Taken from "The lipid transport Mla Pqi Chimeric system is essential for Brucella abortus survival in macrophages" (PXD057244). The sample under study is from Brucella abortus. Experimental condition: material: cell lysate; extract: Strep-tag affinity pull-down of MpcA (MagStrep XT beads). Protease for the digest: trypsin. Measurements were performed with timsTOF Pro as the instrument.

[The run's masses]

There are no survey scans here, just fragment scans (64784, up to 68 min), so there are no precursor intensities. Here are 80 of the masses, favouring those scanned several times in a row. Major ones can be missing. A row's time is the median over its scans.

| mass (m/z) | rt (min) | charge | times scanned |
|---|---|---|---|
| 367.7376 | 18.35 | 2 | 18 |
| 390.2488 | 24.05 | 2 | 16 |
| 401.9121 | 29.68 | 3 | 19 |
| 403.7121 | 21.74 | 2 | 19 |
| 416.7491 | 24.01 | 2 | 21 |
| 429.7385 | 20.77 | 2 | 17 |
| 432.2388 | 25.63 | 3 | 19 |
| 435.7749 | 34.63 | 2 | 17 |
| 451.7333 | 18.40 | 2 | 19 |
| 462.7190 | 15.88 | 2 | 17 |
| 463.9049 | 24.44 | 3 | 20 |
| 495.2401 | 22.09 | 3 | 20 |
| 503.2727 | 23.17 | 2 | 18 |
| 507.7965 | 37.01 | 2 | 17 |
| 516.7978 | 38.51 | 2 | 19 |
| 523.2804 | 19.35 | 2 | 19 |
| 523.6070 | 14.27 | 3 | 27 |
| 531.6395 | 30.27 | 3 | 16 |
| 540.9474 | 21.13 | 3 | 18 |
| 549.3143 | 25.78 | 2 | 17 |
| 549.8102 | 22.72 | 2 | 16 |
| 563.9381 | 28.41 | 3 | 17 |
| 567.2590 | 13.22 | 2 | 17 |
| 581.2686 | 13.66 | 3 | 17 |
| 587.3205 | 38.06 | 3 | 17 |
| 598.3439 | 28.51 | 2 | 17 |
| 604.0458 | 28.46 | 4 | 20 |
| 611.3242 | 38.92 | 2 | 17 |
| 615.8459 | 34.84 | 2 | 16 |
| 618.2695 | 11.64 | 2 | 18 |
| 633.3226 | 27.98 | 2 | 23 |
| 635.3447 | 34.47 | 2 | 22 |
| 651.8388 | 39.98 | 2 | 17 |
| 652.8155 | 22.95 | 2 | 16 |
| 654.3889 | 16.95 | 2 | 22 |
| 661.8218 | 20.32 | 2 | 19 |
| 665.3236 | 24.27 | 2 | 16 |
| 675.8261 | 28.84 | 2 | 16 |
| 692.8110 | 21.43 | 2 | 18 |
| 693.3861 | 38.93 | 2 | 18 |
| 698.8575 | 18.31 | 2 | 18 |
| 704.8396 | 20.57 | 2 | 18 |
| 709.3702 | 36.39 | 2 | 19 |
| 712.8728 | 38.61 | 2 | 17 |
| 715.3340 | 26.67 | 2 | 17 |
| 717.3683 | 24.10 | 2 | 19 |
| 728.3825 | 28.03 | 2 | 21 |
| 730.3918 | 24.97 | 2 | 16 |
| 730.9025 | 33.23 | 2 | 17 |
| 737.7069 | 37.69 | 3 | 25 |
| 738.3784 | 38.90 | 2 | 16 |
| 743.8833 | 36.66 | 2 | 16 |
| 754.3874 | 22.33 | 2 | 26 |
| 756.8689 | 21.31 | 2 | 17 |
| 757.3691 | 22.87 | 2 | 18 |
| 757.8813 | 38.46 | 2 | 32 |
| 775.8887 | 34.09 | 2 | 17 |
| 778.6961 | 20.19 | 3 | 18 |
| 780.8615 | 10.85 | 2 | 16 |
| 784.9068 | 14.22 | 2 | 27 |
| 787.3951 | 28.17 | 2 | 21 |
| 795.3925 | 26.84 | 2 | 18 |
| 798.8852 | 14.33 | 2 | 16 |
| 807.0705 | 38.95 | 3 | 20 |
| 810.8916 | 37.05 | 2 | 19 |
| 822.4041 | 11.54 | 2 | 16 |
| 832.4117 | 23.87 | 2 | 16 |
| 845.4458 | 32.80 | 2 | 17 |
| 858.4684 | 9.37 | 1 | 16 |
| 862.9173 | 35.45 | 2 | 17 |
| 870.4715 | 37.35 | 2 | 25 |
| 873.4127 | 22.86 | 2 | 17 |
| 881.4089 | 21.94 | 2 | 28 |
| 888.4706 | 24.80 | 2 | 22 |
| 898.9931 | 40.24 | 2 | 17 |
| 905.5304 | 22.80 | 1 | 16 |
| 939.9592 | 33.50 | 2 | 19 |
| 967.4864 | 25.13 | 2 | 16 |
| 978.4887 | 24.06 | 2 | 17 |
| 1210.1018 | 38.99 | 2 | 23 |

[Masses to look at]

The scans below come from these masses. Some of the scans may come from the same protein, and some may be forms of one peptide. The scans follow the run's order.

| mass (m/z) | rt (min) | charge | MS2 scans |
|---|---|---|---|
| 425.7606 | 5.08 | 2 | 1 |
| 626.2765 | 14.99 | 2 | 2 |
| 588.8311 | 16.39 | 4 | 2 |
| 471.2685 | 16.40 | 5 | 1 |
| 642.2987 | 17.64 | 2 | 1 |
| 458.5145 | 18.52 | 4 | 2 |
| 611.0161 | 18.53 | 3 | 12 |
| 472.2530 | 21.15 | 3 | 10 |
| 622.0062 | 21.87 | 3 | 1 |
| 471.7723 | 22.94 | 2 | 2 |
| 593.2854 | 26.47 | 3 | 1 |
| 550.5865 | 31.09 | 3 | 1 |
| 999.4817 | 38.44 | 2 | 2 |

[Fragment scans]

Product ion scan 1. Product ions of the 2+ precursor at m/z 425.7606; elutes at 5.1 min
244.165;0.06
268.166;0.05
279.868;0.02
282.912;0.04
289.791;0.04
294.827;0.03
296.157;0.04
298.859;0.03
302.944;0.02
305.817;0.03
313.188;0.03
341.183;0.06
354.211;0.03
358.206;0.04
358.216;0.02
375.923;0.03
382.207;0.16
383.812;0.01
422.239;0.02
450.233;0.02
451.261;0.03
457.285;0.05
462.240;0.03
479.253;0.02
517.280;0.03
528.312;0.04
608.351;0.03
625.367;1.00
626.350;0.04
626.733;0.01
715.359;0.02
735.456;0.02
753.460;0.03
Candidate peptides: {"PKPAVNPK": 0.99}
Source protein: Transcriptional regulator (BruAb1_0591, Q57EG5)
Fragment assignments:
244.165;0.06 y2
268.166;0.05 PAV internal
279.868;0.02 none
282.912;0.04 none
289.791;0.04 none
294.827;0.03 none
296.157;0.04 none
298.859;0.03 none
302.944;0.02 none
305.817;0.03 none
313.188;0.03 y6 2+
341.183;0.06 y3-NH3
354.211;0.03 none
358.206;0.04 y3
358.216;0.02 none
375.923;0.03 none
382.207;0.16 PAVN internal
383.812;0.01 none
422.239;0.02 none
450.233;0.02 none
451.261;0.03 none
457.285;0.05 none
462.240;0.03 none
479.253;0.02 none
517.280;0.03 none
528.312;0.04 y5
608.351;0.03 none
625.367;1.00 y6
626.350;0.04 none
626.733;0.01 none
715.359;0.02 none
735.456;0.02 none
753.460;0.03 y7

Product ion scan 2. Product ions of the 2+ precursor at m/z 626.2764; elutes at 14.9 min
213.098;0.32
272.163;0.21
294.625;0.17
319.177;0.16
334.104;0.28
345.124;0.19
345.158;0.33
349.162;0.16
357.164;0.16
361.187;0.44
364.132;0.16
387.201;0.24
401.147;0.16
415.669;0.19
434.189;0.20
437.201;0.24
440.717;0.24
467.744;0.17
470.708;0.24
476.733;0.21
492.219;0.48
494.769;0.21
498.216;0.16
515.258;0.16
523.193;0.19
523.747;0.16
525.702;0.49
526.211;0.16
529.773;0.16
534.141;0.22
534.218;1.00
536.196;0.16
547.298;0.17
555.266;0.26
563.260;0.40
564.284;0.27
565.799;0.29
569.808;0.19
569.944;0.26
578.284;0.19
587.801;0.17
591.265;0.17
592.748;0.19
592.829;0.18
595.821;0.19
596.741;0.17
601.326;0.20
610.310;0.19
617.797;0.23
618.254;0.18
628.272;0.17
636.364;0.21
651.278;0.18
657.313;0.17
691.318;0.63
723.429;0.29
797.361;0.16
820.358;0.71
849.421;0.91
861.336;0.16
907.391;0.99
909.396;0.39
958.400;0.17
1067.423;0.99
Candidate peptides: {"AIC[Carbamidomethyl]SEQAMADR": 0.99}
Source protein: D-alanyl-D-alanine carboxypeptidase (BruAb1_2011, Q57AM1)
Fragment assignments:
213.098;0.32 none
272.163;0.21 none
294.625;0.17 none
319.177;0.16 none
334.104;0.28 none
345.124;0.19 none
345.158;0.33 b3
349.162;0.16 none
357.164;0.16 none
361.187;0.44 y3
364.132;0.16 none
387.201;0.24 none
401.147;0.16 none
415.669;0.19 none
434.189;0.20 none
437.201;0.24 none
440.717;0.24 none
467.744;0.17 none
470.708;0.24 none
476.733;0.21 none
492.219;0.48 y4
494.769;0.21 none
498.216;0.16 none
515.258;0.16 none
523.193;0.19 none
523.747;0.16 none
525.702;0.49 y9-NH3 2+
526.211;0.16 none
529.773;0.16 none
534.141;0.22 none
534.218;1.00 y9 2+
536.196;0.16 none
547.298;0.17 none
555.266;0.26 none
563.260;0.40 y5
564.284;0.27 none
565.799;0.29 none
569.808;0.19 none
569.944;0.26 none
578.284;0.19 none
587.801;0.17 none
591.265;0.17 none
592.748;0.19 none
592.829;0.18 none
595.821;0.19 none
596.741;0.17 none
601.326;0.20 none
610.310;0.19 none
617.797;0.23 none
618.254;0.18 none
628.272;0.17 none
636.364;0.21 none
651.278;0.18 none
657.313;0.17 none
691.318;0.63 y6
723.429;0.29 none
797.361;0.16 none
820.358;0.71 y7
849.421;0.91 none
861.336;0.16 none
907.391;0.99 y8
909.396;0.39 none
958.400;0.17 none
1067.423;0.99 y9

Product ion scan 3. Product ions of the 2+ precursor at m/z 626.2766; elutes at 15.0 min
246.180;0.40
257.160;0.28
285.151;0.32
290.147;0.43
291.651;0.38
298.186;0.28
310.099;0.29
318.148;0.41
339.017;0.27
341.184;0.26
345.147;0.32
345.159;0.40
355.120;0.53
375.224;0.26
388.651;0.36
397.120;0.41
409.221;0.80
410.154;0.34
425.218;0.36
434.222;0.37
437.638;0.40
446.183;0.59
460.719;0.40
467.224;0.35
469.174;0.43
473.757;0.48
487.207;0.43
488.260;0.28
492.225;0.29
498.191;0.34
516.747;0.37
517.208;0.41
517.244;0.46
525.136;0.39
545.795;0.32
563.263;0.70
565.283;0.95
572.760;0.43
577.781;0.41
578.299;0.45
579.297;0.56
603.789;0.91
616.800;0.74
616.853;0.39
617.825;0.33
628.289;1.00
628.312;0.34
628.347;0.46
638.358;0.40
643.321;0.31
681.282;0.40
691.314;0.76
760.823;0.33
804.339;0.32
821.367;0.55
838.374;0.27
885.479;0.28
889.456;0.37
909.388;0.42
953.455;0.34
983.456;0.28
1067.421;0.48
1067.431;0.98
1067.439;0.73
The same precursor as scan 2 and at about the same time. The peaks in common include that scan's b3, y4, y5, y6 and y9.
Candidate peptides: {"AIC[Carbamidomethyl]SEQAMADR": 0.90}
Source protein: D-alanyl-D-alanine carboxypeptidase (BruAb1_2011, Q57AM1)
Fragment assignments:
246.180;0.40 none
257.160;0.28 none
285.151;0.32 none
290.147;0.43 y2
291.651;0.38 none
298.186;0.28 none
310.099;0.29 none
318.148;0.41 none
339.017;0.27 none
341.184;0.26 none
345.147;0.32 none
345.159;0.40 b3
355.120;0.53 none
375.224;0.26 none
388.651;0.36 none
397.120;0.41 none
409.221;0.80 none
410.154;0.34 none
425.218;0.36 none
434.222;0.37 none
437.638;0.40 none
446.183;0.59 none
460.719;0.40 none
467.224;0.35 none
469.174;0.43 none
473.757;0.48 none
487.207;0.43 none
488.260;0.28 none
492.225;0.29 y4
498.191;0.34 none
516.747;0.37 none
517.208;0.41 none
517.244;0.46 none
525.136;0.39 none
545.795;0.32 none
563.263;0.70 y5
565.283;0.95 none
572.760;0.43 none
577.781;0.41 none
578.299;0.45 none
579.297;0.56 none
603.789;0.91 none
616.800;0.74 none
616.853;0.39 none
617.825;0.33 none
628.289;1.00 none
628.312;0.34 none
628.347;0.46 none
638.358;0.40 none
643.321;0.31 none
681.282;0.40 none
691.314;0.76 y6
760.823;0.33 none
804.339;0.32 none
821.367;0.55 none
838.374;0.27 none
885.479;0.28 none
889.456;0.37 none
909.388;0.42 none
953.455;0.34 none
983.456;0.28 none
1067.421;0.48 y9
1067.431;0.98 none
1067.439;0.73 none

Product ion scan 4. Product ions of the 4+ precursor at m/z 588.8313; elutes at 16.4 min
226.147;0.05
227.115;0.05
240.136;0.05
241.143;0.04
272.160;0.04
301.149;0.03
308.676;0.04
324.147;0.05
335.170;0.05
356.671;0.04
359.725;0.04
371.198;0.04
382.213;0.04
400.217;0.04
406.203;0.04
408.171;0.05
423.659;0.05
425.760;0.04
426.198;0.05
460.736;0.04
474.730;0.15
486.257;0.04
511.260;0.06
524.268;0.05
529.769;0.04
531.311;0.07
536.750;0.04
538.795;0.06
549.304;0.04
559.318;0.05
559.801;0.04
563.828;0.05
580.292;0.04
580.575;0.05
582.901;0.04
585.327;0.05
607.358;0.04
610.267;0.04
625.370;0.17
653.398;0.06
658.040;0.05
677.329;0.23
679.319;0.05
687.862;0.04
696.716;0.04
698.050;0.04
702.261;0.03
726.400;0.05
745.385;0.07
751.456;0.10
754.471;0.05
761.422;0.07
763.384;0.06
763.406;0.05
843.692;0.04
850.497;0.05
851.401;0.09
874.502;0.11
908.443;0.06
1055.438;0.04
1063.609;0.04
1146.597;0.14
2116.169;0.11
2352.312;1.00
Candidate peptides: {"HVEREEAPVVVEKPKPAVNPK": 0.90}
Source protein: Transcriptional regulator (BruAb1_0591, Q57EG5)
Fragment assignments:
226.147;0.05 none
227.115;0.05 none
240.136;0.05 none
241.143;0.04 none
272.160;0.04 none
301.149;0.03 none
308.676;0.04 none
324.147;0.05 none
335.170;0.05 none
356.671;0.04 none
359.725;0.04 none
371.198;0.04 none
382.213;0.04 none
400.217;0.04 none
406.203;0.04 none
408.171;0.05 none
423.659;0.05 none
425.760;0.04 y8 2+
426.198;0.05 b7 2+
460.736;0.04 none
474.730;0.15 b8 2+
486.257;0.04 none
511.260;0.06 none
524.268;0.05 b9 2+
529.769;0.04 none
531.311;0.07 none
536.750;0.04 none
538.795;0.06 none
549.304;0.04 none
559.318;0.05 none
559.801;0.04 none
563.828;0.05 none
580.292;0.04 none
580.575;0.05 none
582.901;0.04 none
585.327;0.05 none
607.358;0.04 PKPAVN internal
610.267;0.04 none
625.370;0.17 y6
653.398;0.06 y12 2+
658.040;0.05 none
677.329;0.23 none
679.319;0.05 none
687.862;0.04 b12 2+
696.716;0.04 none
698.050;0.04 none
702.261;0.03 none
726.400;0.05 none
745.385;0.07 none
751.456;0.10 y14 2+
754.471;0.05 none
761.422;0.07 none
763.384;0.06 none
763.406;0.05 none
843.692;0.04 none
850.497;0.05 none
851.401;0.09 b7
874.502;0.11 none
908.443;0.06 none
1055.438;0.04 none
1063.609;0.04 none
1146.597;0.14 b10
2116.169;0.11 y19
2352.312;1.00 precursor

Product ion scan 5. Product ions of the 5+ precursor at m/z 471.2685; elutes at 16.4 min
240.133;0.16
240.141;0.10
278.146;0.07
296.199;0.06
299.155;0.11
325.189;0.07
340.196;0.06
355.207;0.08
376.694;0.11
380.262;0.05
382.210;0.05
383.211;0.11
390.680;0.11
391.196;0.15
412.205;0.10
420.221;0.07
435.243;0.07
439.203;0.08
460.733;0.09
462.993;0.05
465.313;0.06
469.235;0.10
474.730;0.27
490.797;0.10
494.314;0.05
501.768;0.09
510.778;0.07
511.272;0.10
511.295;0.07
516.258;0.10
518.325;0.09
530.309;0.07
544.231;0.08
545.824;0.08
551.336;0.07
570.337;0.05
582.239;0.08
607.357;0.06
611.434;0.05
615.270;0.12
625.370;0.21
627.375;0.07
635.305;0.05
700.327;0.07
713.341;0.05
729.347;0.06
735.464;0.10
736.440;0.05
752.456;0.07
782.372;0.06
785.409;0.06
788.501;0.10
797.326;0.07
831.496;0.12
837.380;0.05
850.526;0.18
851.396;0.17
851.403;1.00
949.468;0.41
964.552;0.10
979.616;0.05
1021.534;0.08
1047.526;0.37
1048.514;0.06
The same neutral mass as scan 4, at another charge and at about the same time. Shared peaks include scan 4's b7, b8 2+ and y6.
Candidate peptides: {"HVEREEAPVVVEKPKPAVNPK": 0.90}
Source protein: Transcriptional regulator (BruAb1_0591, Q57EG5)
Fragment assignments:
240.133;0.16 none
240.141;0.10 none
278.146;0.07 none
296.199;0.06 PVV internal
299.155;0.11 none
325.189;0.07 none
340.196;0.06 none
355.207;0.08 none
376.694;0.11 none
380.262;0.05 none
382.210;0.05 PAVN internal
383.211;0.11 none
390.680;0.11 b6 2+
391.196;0.15 none
412.205;0.10 none
420.221;0.07 none
435.243;0.07 none
439.203;0.08 none
460.733;0.09 none
462.993;0.05 none
465.313;0.06 none
469.235;0.10 none
474.730;0.27 b8 2+
490.797;0.10 none
494.314;0.05 none
501.768;0.09 none
510.778;0.07 none
511.272;0.10 none
511.295;0.07 y5-NH3
516.258;0.10 none
518.325;0.09 none
530.309;0.07 none
544.231;0.08 none
545.824;0.08 y10-NH3 2+
551.336;0.07 none
570.337;0.05 none
582.239;0.08 none
607.357;0.06 PKPAVN internal
611.434;0.05 none
615.270;0.12 none
625.370;0.21 y6
627.375;0.07 none
635.305;0.05 none
700.327;0.07 none
713.341;0.05 none
729.347;0.06 none
735.464;0.10 none
736.440;0.05 y7-NH3
752.456;0.07 none
782.372;0.06 none
785.409;0.06 none
788.501;0.10 none
797.326;0.07 none
831.496;0.12 none
837.380;0.05 none
850.526;0.18 y8
851.396;0.17 none
851.403;1.00 b7
949.468;0.41 none
964.552;0.10 none
979.616;0.05 none
1021.534;0.08 none
1047.526;0.37 b9
1048.514;0.06 none

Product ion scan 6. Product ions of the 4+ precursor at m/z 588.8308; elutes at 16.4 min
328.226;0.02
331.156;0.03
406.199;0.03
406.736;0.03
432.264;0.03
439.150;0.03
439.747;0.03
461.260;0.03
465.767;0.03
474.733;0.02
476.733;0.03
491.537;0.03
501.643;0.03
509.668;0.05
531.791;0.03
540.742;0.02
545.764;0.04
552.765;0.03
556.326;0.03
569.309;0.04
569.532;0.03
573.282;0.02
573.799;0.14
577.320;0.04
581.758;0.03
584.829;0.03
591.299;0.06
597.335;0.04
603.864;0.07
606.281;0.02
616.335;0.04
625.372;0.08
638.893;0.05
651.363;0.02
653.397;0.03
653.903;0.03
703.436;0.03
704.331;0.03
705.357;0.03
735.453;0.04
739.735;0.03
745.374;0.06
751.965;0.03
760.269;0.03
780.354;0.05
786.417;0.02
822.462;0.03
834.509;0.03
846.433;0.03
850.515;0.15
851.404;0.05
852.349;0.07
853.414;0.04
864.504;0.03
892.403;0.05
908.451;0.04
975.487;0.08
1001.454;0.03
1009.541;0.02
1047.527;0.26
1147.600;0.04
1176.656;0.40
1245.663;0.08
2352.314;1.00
The same precursor as scan 4 and at about the same time. The peaks in common include scan 4's b7, b8 2+, y6 and y12 2+.
Candidate peptides: {"HVEREEAPVVVEKPKPAVNPK": 0.90}
Source protein: Transcriptional regulator (BruAb1_0591, Q57EG5)
Fragment assignments:
328.226;0.02 none
331.156;0.03 none
406.199;0.03 none
406.736;0.03 none
432.264;0.03 none
439.150;0.03 none
439.747;0.03 none
461.260;0.03 none
465.767;0.03 none
474.733;0.02 b8 2+
476.733;0.03 none
491.537;0.03 none
501.643;0.03 none
509.668;0.05 none
531.791;0.03 none
540.742;0.02 none
545.764;0.04 none
552.765;0.03 none
556.326;0.03 none
569.309;0.04 none
569.532;0.03 none
573.282;0.02 none
573.799;0.14 b10 2+
577.320;0.04 none
581.758;0.03 none
584.829;0.03 none
591.299;0.06 none
597.335;0.04 none
603.864;0.07 y11 2+
606.281;0.02 none
616.335;0.04 none
625.372;0.08 y6
638.893;0.05 none
651.363;0.02 none
653.397;0.03 y12 2+
653.903;0.03 y12 2+ iso1
703.436;0.03 none
704.331;0.03 none
705.357;0.03 none
735.453;0.04 none
739.735;0.03 none
745.374;0.06 none
751.965;0.03 none
760.269;0.03 none
780.354;0.05 b6
786.417;0.02 none
822.462;0.03 none
834.509;0.03 none
846.433;0.03 none
850.515;0.15 y8
851.404;0.05 b7
852.349;0.07 none
853.414;0.04 none
864.504;0.03 none
892.403;0.05 none
908.451;0.04 none
975.487;0.08 none
1001.454;0.03 none
1009.541;0.02 none
1047.527;0.26 b9
1147.600;0.04 none
1176.656;0.40 precursor 2+
1245.663;0.08 b11
2352.314;1.00 precursor

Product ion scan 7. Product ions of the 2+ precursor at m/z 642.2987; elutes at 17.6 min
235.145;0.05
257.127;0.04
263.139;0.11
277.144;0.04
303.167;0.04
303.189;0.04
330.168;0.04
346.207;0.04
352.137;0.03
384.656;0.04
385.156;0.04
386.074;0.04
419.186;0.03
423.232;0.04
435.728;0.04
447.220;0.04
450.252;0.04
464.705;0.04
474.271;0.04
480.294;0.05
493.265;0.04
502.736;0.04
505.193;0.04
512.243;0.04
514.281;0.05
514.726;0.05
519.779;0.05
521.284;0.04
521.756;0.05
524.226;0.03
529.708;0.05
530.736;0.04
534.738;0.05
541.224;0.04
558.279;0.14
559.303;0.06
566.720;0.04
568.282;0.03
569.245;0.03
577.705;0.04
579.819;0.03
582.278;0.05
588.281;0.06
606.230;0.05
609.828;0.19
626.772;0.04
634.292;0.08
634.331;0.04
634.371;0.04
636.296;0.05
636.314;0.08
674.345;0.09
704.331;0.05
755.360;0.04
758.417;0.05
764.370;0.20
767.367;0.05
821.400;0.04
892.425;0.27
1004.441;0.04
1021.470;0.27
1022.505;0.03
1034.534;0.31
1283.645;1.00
Candidate peptides: {"VYEQQDAFQR": 0.90}
Source protein: D-alanyl-D-alanine carboxypeptidase (BruAb1_2011, Q57AM1)
Fragment assignments:
235.145;0.05 a2
257.127;0.04 none
263.139;0.11 b2
277.144;0.04 none
303.167;0.04 none
303.189;0.04 none
330.168;0.04 none
346.207;0.04 none
352.137;0.03 none
384.656;0.04 none
385.156;0.04 none
386.074;0.04 none
419.186;0.03 none
423.232;0.04 none
435.728;0.04 none
447.220;0.04 none
450.252;0.04 y3
464.705;0.04 none
474.271;0.04 none
480.294;0.05 none
493.265;0.04 none
502.736;0.04 none
505.193;0.04 none
512.243;0.04 none
514.281;0.05 none
514.726;0.05 none
519.779;0.05 none
521.284;0.04 y4
521.756;0.05 none
524.226;0.03 none
529.708;0.05 none
530.736;0.04 none
534.738;0.05 none
541.224;0.04 none
558.279;0.14 none
559.303;0.06 none
566.720;0.04 none
568.282;0.03 none
569.245;0.03 none
577.705;0.04 none
579.819;0.03 none
582.278;0.05 none
588.281;0.06 none
606.230;0.05 none
609.828;0.19 none
626.772;0.04 none
634.292;0.08 none
634.331;0.04 none
634.371;0.04 none
636.296;0.05 none
636.314;0.08 y5
674.345;0.09 none
704.331;0.05 none
755.360;0.04 none
758.417;0.05 none
764.370;0.20 y6
767.367;0.05 none
821.400;0.04 none
892.425;0.27 y7
1004.441;0.04 y8-NH3
1021.470;0.27 y8
1022.505;0.03 none
1034.534;0.31 none
1283.645;1.00 none

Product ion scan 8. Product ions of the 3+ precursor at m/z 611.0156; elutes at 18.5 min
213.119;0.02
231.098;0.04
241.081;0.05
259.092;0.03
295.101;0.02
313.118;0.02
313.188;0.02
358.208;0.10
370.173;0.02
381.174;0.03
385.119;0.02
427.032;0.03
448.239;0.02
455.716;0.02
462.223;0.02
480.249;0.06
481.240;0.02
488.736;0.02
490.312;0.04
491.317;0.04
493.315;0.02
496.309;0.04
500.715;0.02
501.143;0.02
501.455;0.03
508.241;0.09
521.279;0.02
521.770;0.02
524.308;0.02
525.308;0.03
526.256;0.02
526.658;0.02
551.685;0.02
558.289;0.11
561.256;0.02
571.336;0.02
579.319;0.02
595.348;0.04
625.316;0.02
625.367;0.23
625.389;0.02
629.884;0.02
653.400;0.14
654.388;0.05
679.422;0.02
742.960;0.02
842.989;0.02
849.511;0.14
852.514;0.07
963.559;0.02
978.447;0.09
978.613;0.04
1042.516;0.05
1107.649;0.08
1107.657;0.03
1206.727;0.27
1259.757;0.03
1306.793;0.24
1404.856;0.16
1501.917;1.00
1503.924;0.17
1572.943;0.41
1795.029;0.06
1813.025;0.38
Compared with scan 6, the neutral mass is about 521.27 Da lighter. The peaks in common include scan 6's y6 and y12 2+. Shifted by that mass: scan 6's b6 to 259.09 (b2 here), b9 to 526.26 (b5 here).
Candidate peptides: {"EEAPVVVEKPKPAVNPK": 0.99}
Source protein: Transcriptional regulator (BruAb1_0591, Q57EG5)
Fragment assignments:
213.119;0.02 none
231.098;0.04 a2
241.081;0.05 b2-H2O
259.092;0.03 b2
295.101;0.02 none
313.118;0.02 none
313.188;0.02 y6 2+
358.208;0.10 y3
370.173;0.02 none
381.174;0.03 none
385.119;0.02 none
427.032;0.03 none
448.239;0.02 none
455.716;0.02 none
462.223;0.02 none
480.249;0.06 none
481.240;0.02 none
488.736;0.02 none
490.312;0.04 none
491.317;0.04 none
493.315;0.02 PKPAV internal
496.309;0.04 none
500.715;0.02 none
501.143;0.02 none
501.455;0.03 none
508.241;0.09 b5-H2O
521.279;0.02 none
521.770;0.02 none
524.308;0.02 PVVVE internal
525.308;0.03 none
526.256;0.02 b5
526.658;0.02 none
551.685;0.02 none
558.289;0.11 none
561.256;0.02 none
571.336;0.02 none
579.319;0.02 none
595.348;0.04 y11-NH3 2+
625.316;0.02 b6
625.367;0.23 y6
625.389;0.02 none
629.884;0.02 none
653.400;0.14 y12 2+
654.388;0.05 none
679.422;0.02 none
742.960;0.02 y14-NH3 2+
842.989;0.02 y16-NH3 2+
849.511;0.14 none
852.514;0.07 none
963.559;0.02 none
978.447;0.09 none
978.613;0.04 y9
1042.516;0.05 none
1107.649;0.08 y10
1107.657;0.03 none
1206.727;0.27 y11
1259.757;0.03 none
1306.793;0.24 none
1404.856;0.16 y13
1501.917;1.00 y14
1503.924;0.17 none
1572.943;0.41 y15
1795.029;0.06 none
1813.025;0.38 none

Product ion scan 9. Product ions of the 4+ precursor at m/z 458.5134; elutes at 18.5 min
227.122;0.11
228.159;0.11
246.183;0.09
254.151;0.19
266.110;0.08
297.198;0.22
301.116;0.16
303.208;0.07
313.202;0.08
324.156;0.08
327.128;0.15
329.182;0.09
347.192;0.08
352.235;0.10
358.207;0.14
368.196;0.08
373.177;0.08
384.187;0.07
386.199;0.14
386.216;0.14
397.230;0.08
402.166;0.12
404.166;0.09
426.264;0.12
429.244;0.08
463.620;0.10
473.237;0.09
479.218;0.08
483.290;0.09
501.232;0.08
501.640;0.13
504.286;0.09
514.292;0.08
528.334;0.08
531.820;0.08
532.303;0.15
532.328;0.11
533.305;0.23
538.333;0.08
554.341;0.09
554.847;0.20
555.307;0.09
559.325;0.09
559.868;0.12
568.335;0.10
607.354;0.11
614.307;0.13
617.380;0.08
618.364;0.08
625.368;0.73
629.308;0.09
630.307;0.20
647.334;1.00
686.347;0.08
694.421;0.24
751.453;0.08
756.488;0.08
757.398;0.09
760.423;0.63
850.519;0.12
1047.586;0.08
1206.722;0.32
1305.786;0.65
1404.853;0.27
The same neutral mass as scan 8, at another charge and at about the same time. Shared peaks include scan 8's y3, y6, y11 and y13.
Candidate peptides: {"EEAPVVVEKPKPAVNPK": 0.99}
Source protein: Transcriptional regulator (BruAb1_0591, Q57EG5)
Fragment assignments:
227.122;0.11 none
228.159;0.11 none
246.183;0.09 none
254.151;0.19 none
266.110;0.08 none
297.198;0.22 none
301.116;0.16 none
303.208;0.07 none
313.202;0.08 none
324.156;0.08 none
327.128;0.15 none
329.182;0.09 none
347.192;0.08 none
352.235;0.10 none
358.207;0.14 y3
368.196;0.08 none
373.177;0.08 none
384.187;0.07 none
386.199;0.14 none
386.216;0.14 none
397.230;0.08 none
402.166;0.12 none
404.166;0.09 none
426.264;0.12 none
429.244;0.08 none
463.620;0.10 none
473.237;0.09 none
479.218;0.08 none
483.290;0.09 EKPK internal
501.232;0.08 none
501.640;0.13 none
504.286;0.09 none
514.292;0.08 none
528.334;0.08 none
531.820;0.08 none
532.303;0.15 none
532.328;0.11 none
533.305;0.23 none
538.333;0.08 none
554.341;0.09 y10 2+
554.847;0.20 none
555.307;0.09 none
559.325;0.09 none
559.868;0.12 none
568.335;0.10 none
607.354;0.11 PKPAVN internal
614.307;0.13 none
617.380;0.08 none
618.364;0.08 none
625.368;0.73 y6
629.308;0.09 none
630.307;0.20 none
647.334;1.00 none
686.347;0.08 none
694.421;0.24 y13-NH3 2+
751.453;0.08 y14 2+
756.488;0.08 none
757.398;0.09 none
760.423;0.63 none
850.519;0.12 y8
1047.586;0.08 none
1206.722;0.32 y11
1305.786;0.65 y12
1404.853;0.27 y13

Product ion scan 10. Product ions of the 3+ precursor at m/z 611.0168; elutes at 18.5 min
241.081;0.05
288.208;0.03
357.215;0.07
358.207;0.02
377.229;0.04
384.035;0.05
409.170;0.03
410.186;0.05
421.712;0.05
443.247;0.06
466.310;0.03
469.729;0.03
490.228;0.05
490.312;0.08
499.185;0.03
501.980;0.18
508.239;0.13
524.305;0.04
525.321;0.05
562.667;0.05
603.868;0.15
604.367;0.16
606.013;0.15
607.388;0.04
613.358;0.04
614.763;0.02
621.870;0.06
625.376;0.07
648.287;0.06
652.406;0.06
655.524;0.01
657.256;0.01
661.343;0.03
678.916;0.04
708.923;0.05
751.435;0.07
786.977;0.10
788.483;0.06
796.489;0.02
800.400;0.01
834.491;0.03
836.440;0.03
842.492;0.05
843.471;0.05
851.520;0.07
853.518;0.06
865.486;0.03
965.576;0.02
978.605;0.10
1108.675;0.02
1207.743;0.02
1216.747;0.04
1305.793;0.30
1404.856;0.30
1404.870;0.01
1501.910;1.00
The same precursor as scan 8 and at about the same time. Shared peaks include scan 8's y3, y6, y9, y13 and y14.
Candidate peptides: {"EEAPVVVEKPKPAVNPK": 0.99}
Source protein: Transcriptional regulator (BruAb1_0591, Q57EG5)
Fragment assignments:
241.081;0.05 b2-H2O
288.208;0.03 none
357.215;0.07 VEK internal
358.207;0.02 y3
377.229;0.04 y7 2+
384.035;0.05 none
409.170;0.03 b4-H2O
410.186;0.05 none
421.712;0.05 none
443.247;0.06 none
466.310;0.03 none
469.729;0.03 none
490.228;0.05 none
490.312;0.08 none
499.185;0.03 none
501.980;0.18 none
508.239;0.13 b5-H2O
524.305;0.04 PVVVE internal
525.321;0.05 none
562.667;0.05 none
603.868;0.15 y11 2+
604.367;0.16 y11 2+ iso1
606.013;0.15 none
607.388;0.04 none
613.358;0.04 none
614.763;0.02 none
621.870;0.06 none
625.376;0.07 y6
648.287;0.06 none
652.406;0.06 PVVVEK internal
655.524;0.01 none
657.256;0.01 none
661.343;0.03 none
678.916;0.04 none
708.923;0.05 none
751.435;0.07 none
786.977;0.10 y15 2+
788.483;0.06 none
796.489;0.02 none
800.400;0.01 none
834.491;0.03 none
836.440;0.03 none
842.492;0.05 y16-H2O 2+
843.471;0.05 none
851.520;0.07 none
853.518;0.06 none
865.486;0.03 none
965.576;0.02 none
978.605;0.10 y9
1108.675;0.02 none
1207.743;0.02 none
1216.747;0.04 none
1305.793;0.30 y12
1404.856;0.30 y13
1404.870;0.01 none
1501.910;1.00 y14

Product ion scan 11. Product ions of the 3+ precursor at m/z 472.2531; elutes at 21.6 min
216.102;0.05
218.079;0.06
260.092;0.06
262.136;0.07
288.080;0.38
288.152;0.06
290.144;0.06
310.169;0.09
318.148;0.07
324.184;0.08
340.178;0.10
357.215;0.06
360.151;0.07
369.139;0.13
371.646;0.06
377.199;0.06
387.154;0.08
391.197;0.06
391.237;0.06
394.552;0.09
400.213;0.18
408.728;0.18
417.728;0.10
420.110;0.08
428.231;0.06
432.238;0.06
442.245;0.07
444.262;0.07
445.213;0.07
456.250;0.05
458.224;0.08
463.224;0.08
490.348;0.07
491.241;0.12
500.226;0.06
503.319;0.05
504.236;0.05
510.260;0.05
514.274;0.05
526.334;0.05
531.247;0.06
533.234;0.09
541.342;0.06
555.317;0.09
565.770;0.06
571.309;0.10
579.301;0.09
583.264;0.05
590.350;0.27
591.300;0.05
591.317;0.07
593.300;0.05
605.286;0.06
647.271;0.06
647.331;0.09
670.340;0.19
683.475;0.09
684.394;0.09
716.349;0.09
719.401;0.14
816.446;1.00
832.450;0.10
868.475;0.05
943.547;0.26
Candidate peptides: none found

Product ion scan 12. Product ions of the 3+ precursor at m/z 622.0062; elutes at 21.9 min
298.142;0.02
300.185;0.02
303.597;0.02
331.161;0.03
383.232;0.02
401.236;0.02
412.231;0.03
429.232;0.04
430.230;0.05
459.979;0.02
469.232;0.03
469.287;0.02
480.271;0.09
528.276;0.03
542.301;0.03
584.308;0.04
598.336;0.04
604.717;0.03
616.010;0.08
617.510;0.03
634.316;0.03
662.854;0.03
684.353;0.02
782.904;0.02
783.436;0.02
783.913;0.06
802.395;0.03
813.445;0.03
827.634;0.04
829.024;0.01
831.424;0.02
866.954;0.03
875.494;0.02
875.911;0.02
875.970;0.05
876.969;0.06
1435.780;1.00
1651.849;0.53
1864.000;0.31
Candidate peptides: {"LVSEPGSINRPGQPGISR": 0.90}
Source protein: D-alanyl-D-alanine carboxypeptidase (BruAb1_2011, Q57AM1)
Fragment assignments:
298.142;0.02 none
300.185;0.02 none
303.597;0.02 none
331.161;0.03 none
383.232;0.02 none
401.236;0.02 none
412.231;0.03 none
429.232;0.04 b4
430.230;0.05 none
459.979;0.02 none
469.232;0.03 none
469.287;0.02 none
480.271;0.09 none
528.276;0.03 none
542.301;0.03 none
584.308;0.04 y17 3+
598.336;0.04 none
604.717;0.03 none
616.010;0.08 precursor-H2O 3+
617.510;0.03 none
634.316;0.03 none
662.854;0.03 none
684.353;0.02 none
782.904;0.02 y15 2+
783.436;0.02 b8
783.913;0.06 none
802.395;0.03 none
813.445;0.03 none
827.634;0.04 none
829.024;0.01 none
831.424;0.02 none
866.954;0.03 y17-H2O 2+
875.494;0.02 none
875.911;0.02 none
875.970;0.05 y17 2+
876.969;0.06 none
1435.780;1.00 y14
1651.849;0.53 y16
1864.000;0.31 precursor

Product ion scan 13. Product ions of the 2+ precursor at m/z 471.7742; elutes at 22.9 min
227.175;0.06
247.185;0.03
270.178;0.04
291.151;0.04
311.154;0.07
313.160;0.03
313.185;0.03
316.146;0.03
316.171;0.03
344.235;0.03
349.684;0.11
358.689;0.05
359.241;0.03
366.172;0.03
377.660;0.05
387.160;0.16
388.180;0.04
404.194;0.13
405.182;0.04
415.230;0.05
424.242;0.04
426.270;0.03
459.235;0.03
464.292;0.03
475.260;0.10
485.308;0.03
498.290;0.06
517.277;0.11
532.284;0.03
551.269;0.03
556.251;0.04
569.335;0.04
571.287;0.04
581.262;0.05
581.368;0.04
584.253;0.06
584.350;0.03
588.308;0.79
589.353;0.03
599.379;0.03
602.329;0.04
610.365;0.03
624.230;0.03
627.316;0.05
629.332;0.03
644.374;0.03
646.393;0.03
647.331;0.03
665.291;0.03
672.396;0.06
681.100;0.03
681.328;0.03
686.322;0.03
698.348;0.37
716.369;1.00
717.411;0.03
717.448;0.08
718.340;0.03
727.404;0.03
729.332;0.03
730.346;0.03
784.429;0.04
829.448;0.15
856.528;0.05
Candidate peptides: not identified

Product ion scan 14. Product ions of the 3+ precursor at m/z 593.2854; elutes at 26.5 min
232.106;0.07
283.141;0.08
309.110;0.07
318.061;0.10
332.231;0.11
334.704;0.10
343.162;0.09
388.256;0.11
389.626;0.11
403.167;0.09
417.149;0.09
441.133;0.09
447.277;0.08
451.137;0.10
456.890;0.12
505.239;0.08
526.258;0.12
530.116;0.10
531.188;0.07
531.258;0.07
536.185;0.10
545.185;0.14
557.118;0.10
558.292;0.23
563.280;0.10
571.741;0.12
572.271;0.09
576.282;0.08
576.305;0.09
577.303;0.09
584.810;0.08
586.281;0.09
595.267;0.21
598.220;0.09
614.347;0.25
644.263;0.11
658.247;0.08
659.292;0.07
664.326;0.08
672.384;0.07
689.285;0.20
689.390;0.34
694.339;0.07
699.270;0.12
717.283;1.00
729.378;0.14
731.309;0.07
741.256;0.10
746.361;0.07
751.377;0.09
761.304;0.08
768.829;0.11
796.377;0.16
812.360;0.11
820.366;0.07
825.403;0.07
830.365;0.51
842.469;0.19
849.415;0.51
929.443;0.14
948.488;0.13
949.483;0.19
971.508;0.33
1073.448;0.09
Candidate peptides: {"SVHDDYIVC[Carbamidomethyl]LEDGKK": 0.99}
Source protein: Transcriptional regulator (BruAb1_0591, Q57EG5)
Fragment assignments:
232.106;0.07 none
283.141;0.08 none
309.110;0.07 none
318.061;0.10 none
332.231;0.11 y3
334.704;0.10 none
343.162;0.09 none
388.256;0.11 none
389.626;0.11 none
403.167;0.09 C[Carbamidomethyl]LE internal
417.149;0.09 none
441.133;0.09 none
447.277;0.08 none
451.137;0.10 none
456.890;0.12 none
505.239;0.08 none
526.258;0.12 none
530.116;0.10 none
531.188;0.07 HDDY internal
531.258;0.07 y13 3+
536.185;0.10 none
545.185;0.14 none
557.118;0.10 none
558.292;0.23 y5-H2O
563.280;0.10 none
571.741;0.12 none
572.271;0.09 none
576.282;0.08 none
576.305;0.09 y5
577.303;0.09 none
584.810;0.08 none
586.281;0.09 none
595.267;0.21 none
598.220;0.09 none
614.347;0.25 none
644.263;0.11 none
658.247;0.08 none
659.292;0.07 none
664.326;0.08 none
672.384;0.07 none
689.285;0.20 none
689.390;0.34 y6
694.339;0.07 none
699.270;0.12 b6-H2O
717.283;1.00 b6
729.378;0.14 none
731.309;0.07 none
741.256;0.10 none
746.361;0.07 none
751.377;0.09 none
761.304;0.08 none
768.829;0.11 none
796.377;0.16 y13 2+
812.360;0.11 b7-H2O
820.366;0.07 none
825.403;0.07 none
830.365;0.51 b7
842.469;0.19 none
849.415;0.51 y7
929.443;0.14 b8
948.488;0.13 y8
949.483;0.19 none
971.508;0.33 none
1073.448;0.09 none

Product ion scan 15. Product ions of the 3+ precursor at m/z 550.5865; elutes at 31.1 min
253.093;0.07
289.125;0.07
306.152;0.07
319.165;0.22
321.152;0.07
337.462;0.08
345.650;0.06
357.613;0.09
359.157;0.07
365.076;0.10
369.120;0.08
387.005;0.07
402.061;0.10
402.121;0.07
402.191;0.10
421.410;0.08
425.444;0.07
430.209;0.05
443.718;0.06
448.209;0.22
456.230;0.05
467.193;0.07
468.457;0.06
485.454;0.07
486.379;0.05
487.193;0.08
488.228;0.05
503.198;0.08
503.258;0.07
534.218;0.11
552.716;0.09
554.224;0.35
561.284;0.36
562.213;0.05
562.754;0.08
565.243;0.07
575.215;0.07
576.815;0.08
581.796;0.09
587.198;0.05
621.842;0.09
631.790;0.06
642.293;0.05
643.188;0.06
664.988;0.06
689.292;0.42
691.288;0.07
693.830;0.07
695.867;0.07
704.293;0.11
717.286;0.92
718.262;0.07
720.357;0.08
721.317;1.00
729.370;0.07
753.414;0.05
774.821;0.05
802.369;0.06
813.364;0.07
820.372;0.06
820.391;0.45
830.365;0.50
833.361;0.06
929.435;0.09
Relative to scan 14, this peptide measures about 128.10 Da lighter. Shared peaks include scan 14's b6, b7 and b8. Moved by the same mass: that scan's y5 to 448.21 (y4 here), y6 to 561.28 (y5 here), y7 to 721.32 (y6 here), y8 to 820.39 (y7 here).
Candidate peptides: {"SVHDDYIVC[Carbamidomethyl]LEDGK": 0.99}
Source protein: Transcriptional regulator (BruAb1_0591, Q57EG5)
Fragment assignments:
253.093;0.07 HD internal
289.125;0.07 none
306.152;0.07 b3-H2O
319.165;0.22 y3
321.152;0.07 none
337.462;0.08 none
345.650;0.06 none
357.613;0.09 none
359.157;0.07 none
365.076;0.10 none
369.120;0.08 none
387.005;0.07 none
402.061;0.10 none
402.121;0.07 none
402.191;0.10 y7-NH3 2+
421.410;0.08 none
425.444;0.07 none
430.209;0.05 none
443.718;0.06 none
448.209;0.22 y4
456.230;0.05 none
467.193;0.07 VHDD internal
468.457;0.06 none
485.454;0.07 none
486.379;0.05 none
487.193;0.08 none
488.228;0.05 none
503.198;0.08 none
503.258;0.07 none
534.218;0.11 none
552.716;0.09 none
554.224;0.35 b5
561.284;0.36 y5
562.213;0.05 none
562.754;0.08 none
565.243;0.07 none
575.215;0.07 none
576.815;0.08 none
581.796;0.09 none
587.198;0.05 none
621.842;0.09 none
631.790;0.06 none
642.293;0.05 none
643.188;0.06 none
664.988;0.06 none
689.292;0.42 a6
691.288;0.07 none
693.830;0.07 none
695.867;0.07 none
704.293;0.11 y6-NH3
717.286;0.92 b6
718.262;0.07 none
720.357;0.08 none
721.317;1.00 y6
729.370;0.07 none
753.414;0.05 none
774.821;0.05 none
802.369;0.06 y7-H2O
813.364;0.07 none
820.372;0.06 none
820.391;0.45 y7
830.365;0.50 b7
833.361;0.06 none
929.435;0.09 b8

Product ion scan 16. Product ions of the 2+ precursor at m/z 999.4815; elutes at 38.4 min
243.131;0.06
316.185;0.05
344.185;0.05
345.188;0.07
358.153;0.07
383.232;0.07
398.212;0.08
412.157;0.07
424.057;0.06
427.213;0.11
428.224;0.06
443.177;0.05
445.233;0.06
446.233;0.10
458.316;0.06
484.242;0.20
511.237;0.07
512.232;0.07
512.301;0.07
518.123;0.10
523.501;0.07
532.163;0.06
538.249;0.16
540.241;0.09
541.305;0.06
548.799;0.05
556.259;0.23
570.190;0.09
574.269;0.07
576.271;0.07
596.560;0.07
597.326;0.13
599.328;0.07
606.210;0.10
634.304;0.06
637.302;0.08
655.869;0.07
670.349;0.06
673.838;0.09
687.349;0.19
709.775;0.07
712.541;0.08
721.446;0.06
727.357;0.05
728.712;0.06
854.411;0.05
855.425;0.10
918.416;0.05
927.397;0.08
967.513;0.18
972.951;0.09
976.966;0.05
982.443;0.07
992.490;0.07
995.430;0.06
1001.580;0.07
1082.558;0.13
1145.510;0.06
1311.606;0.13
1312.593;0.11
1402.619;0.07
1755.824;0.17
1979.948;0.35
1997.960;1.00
Candidate peptides: none found

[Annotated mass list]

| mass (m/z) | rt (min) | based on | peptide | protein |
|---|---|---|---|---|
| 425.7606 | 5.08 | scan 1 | PKPAVNPK | Transcriptional regulator (Q57EG5) |
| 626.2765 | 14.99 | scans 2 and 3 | AIC[Carbamidomethyl]SEQAMADR | D-alanyl-D-alanine carboxypeptidase (Q57AM1) |
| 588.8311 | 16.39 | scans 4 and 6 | HVEREEAPVVVEKPKPAVNPK | Transcriptional regulator (Q57EG5) |
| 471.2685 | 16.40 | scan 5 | HVEREEAPVVVEKPKPAVNPK | Transcriptional regulator (Q57EG5) |
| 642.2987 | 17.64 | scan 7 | VYEQQDAFQR | D-alanyl-D-alanine carboxypeptidase (Q57AM1) |
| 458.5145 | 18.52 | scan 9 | EEAPVVVEKPKPAVNPK | Transcriptional regulator (Q57EG5) |
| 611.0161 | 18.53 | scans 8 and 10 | EEAPVVVEKPKPAVNPK | Transcriptional regulator (Q57EG5) |
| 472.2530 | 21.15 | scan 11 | unassigned | - |
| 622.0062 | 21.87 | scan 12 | LVSEPGSINRPGQPGISR | D-alanyl-D-alanine carboxypeptidase (Q57AM1) |
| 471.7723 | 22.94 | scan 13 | unassigned | - |
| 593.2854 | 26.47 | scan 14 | SVHDDYIVC[Carbamidomethyl]LEDGKK | Transcriptional regulator (Q57EG5) |
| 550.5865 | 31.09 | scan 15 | SVHDDYIVC[Carbamidomethyl]LEDGK | Transcriptional regulator (Q57EG5) |
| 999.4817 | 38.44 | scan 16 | unassigned | - |

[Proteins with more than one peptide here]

- Scans 1, 4, 5, 6, 8, 9, 10, 14 and 15: 5 peptides of Transcriptional regulator (BruAb1_0591, Q57EG5). These scans cover residues 50-70 and 72-86 of its 142 residues.
- Scans 2, 3, 7 and 12: 3 peptides of D-alanyl-D-alanine carboxypeptidase (BruAb1_2011, Q57AM1). These scans cover residues 38-47, 293-303 and 334-351 of its 371 residues.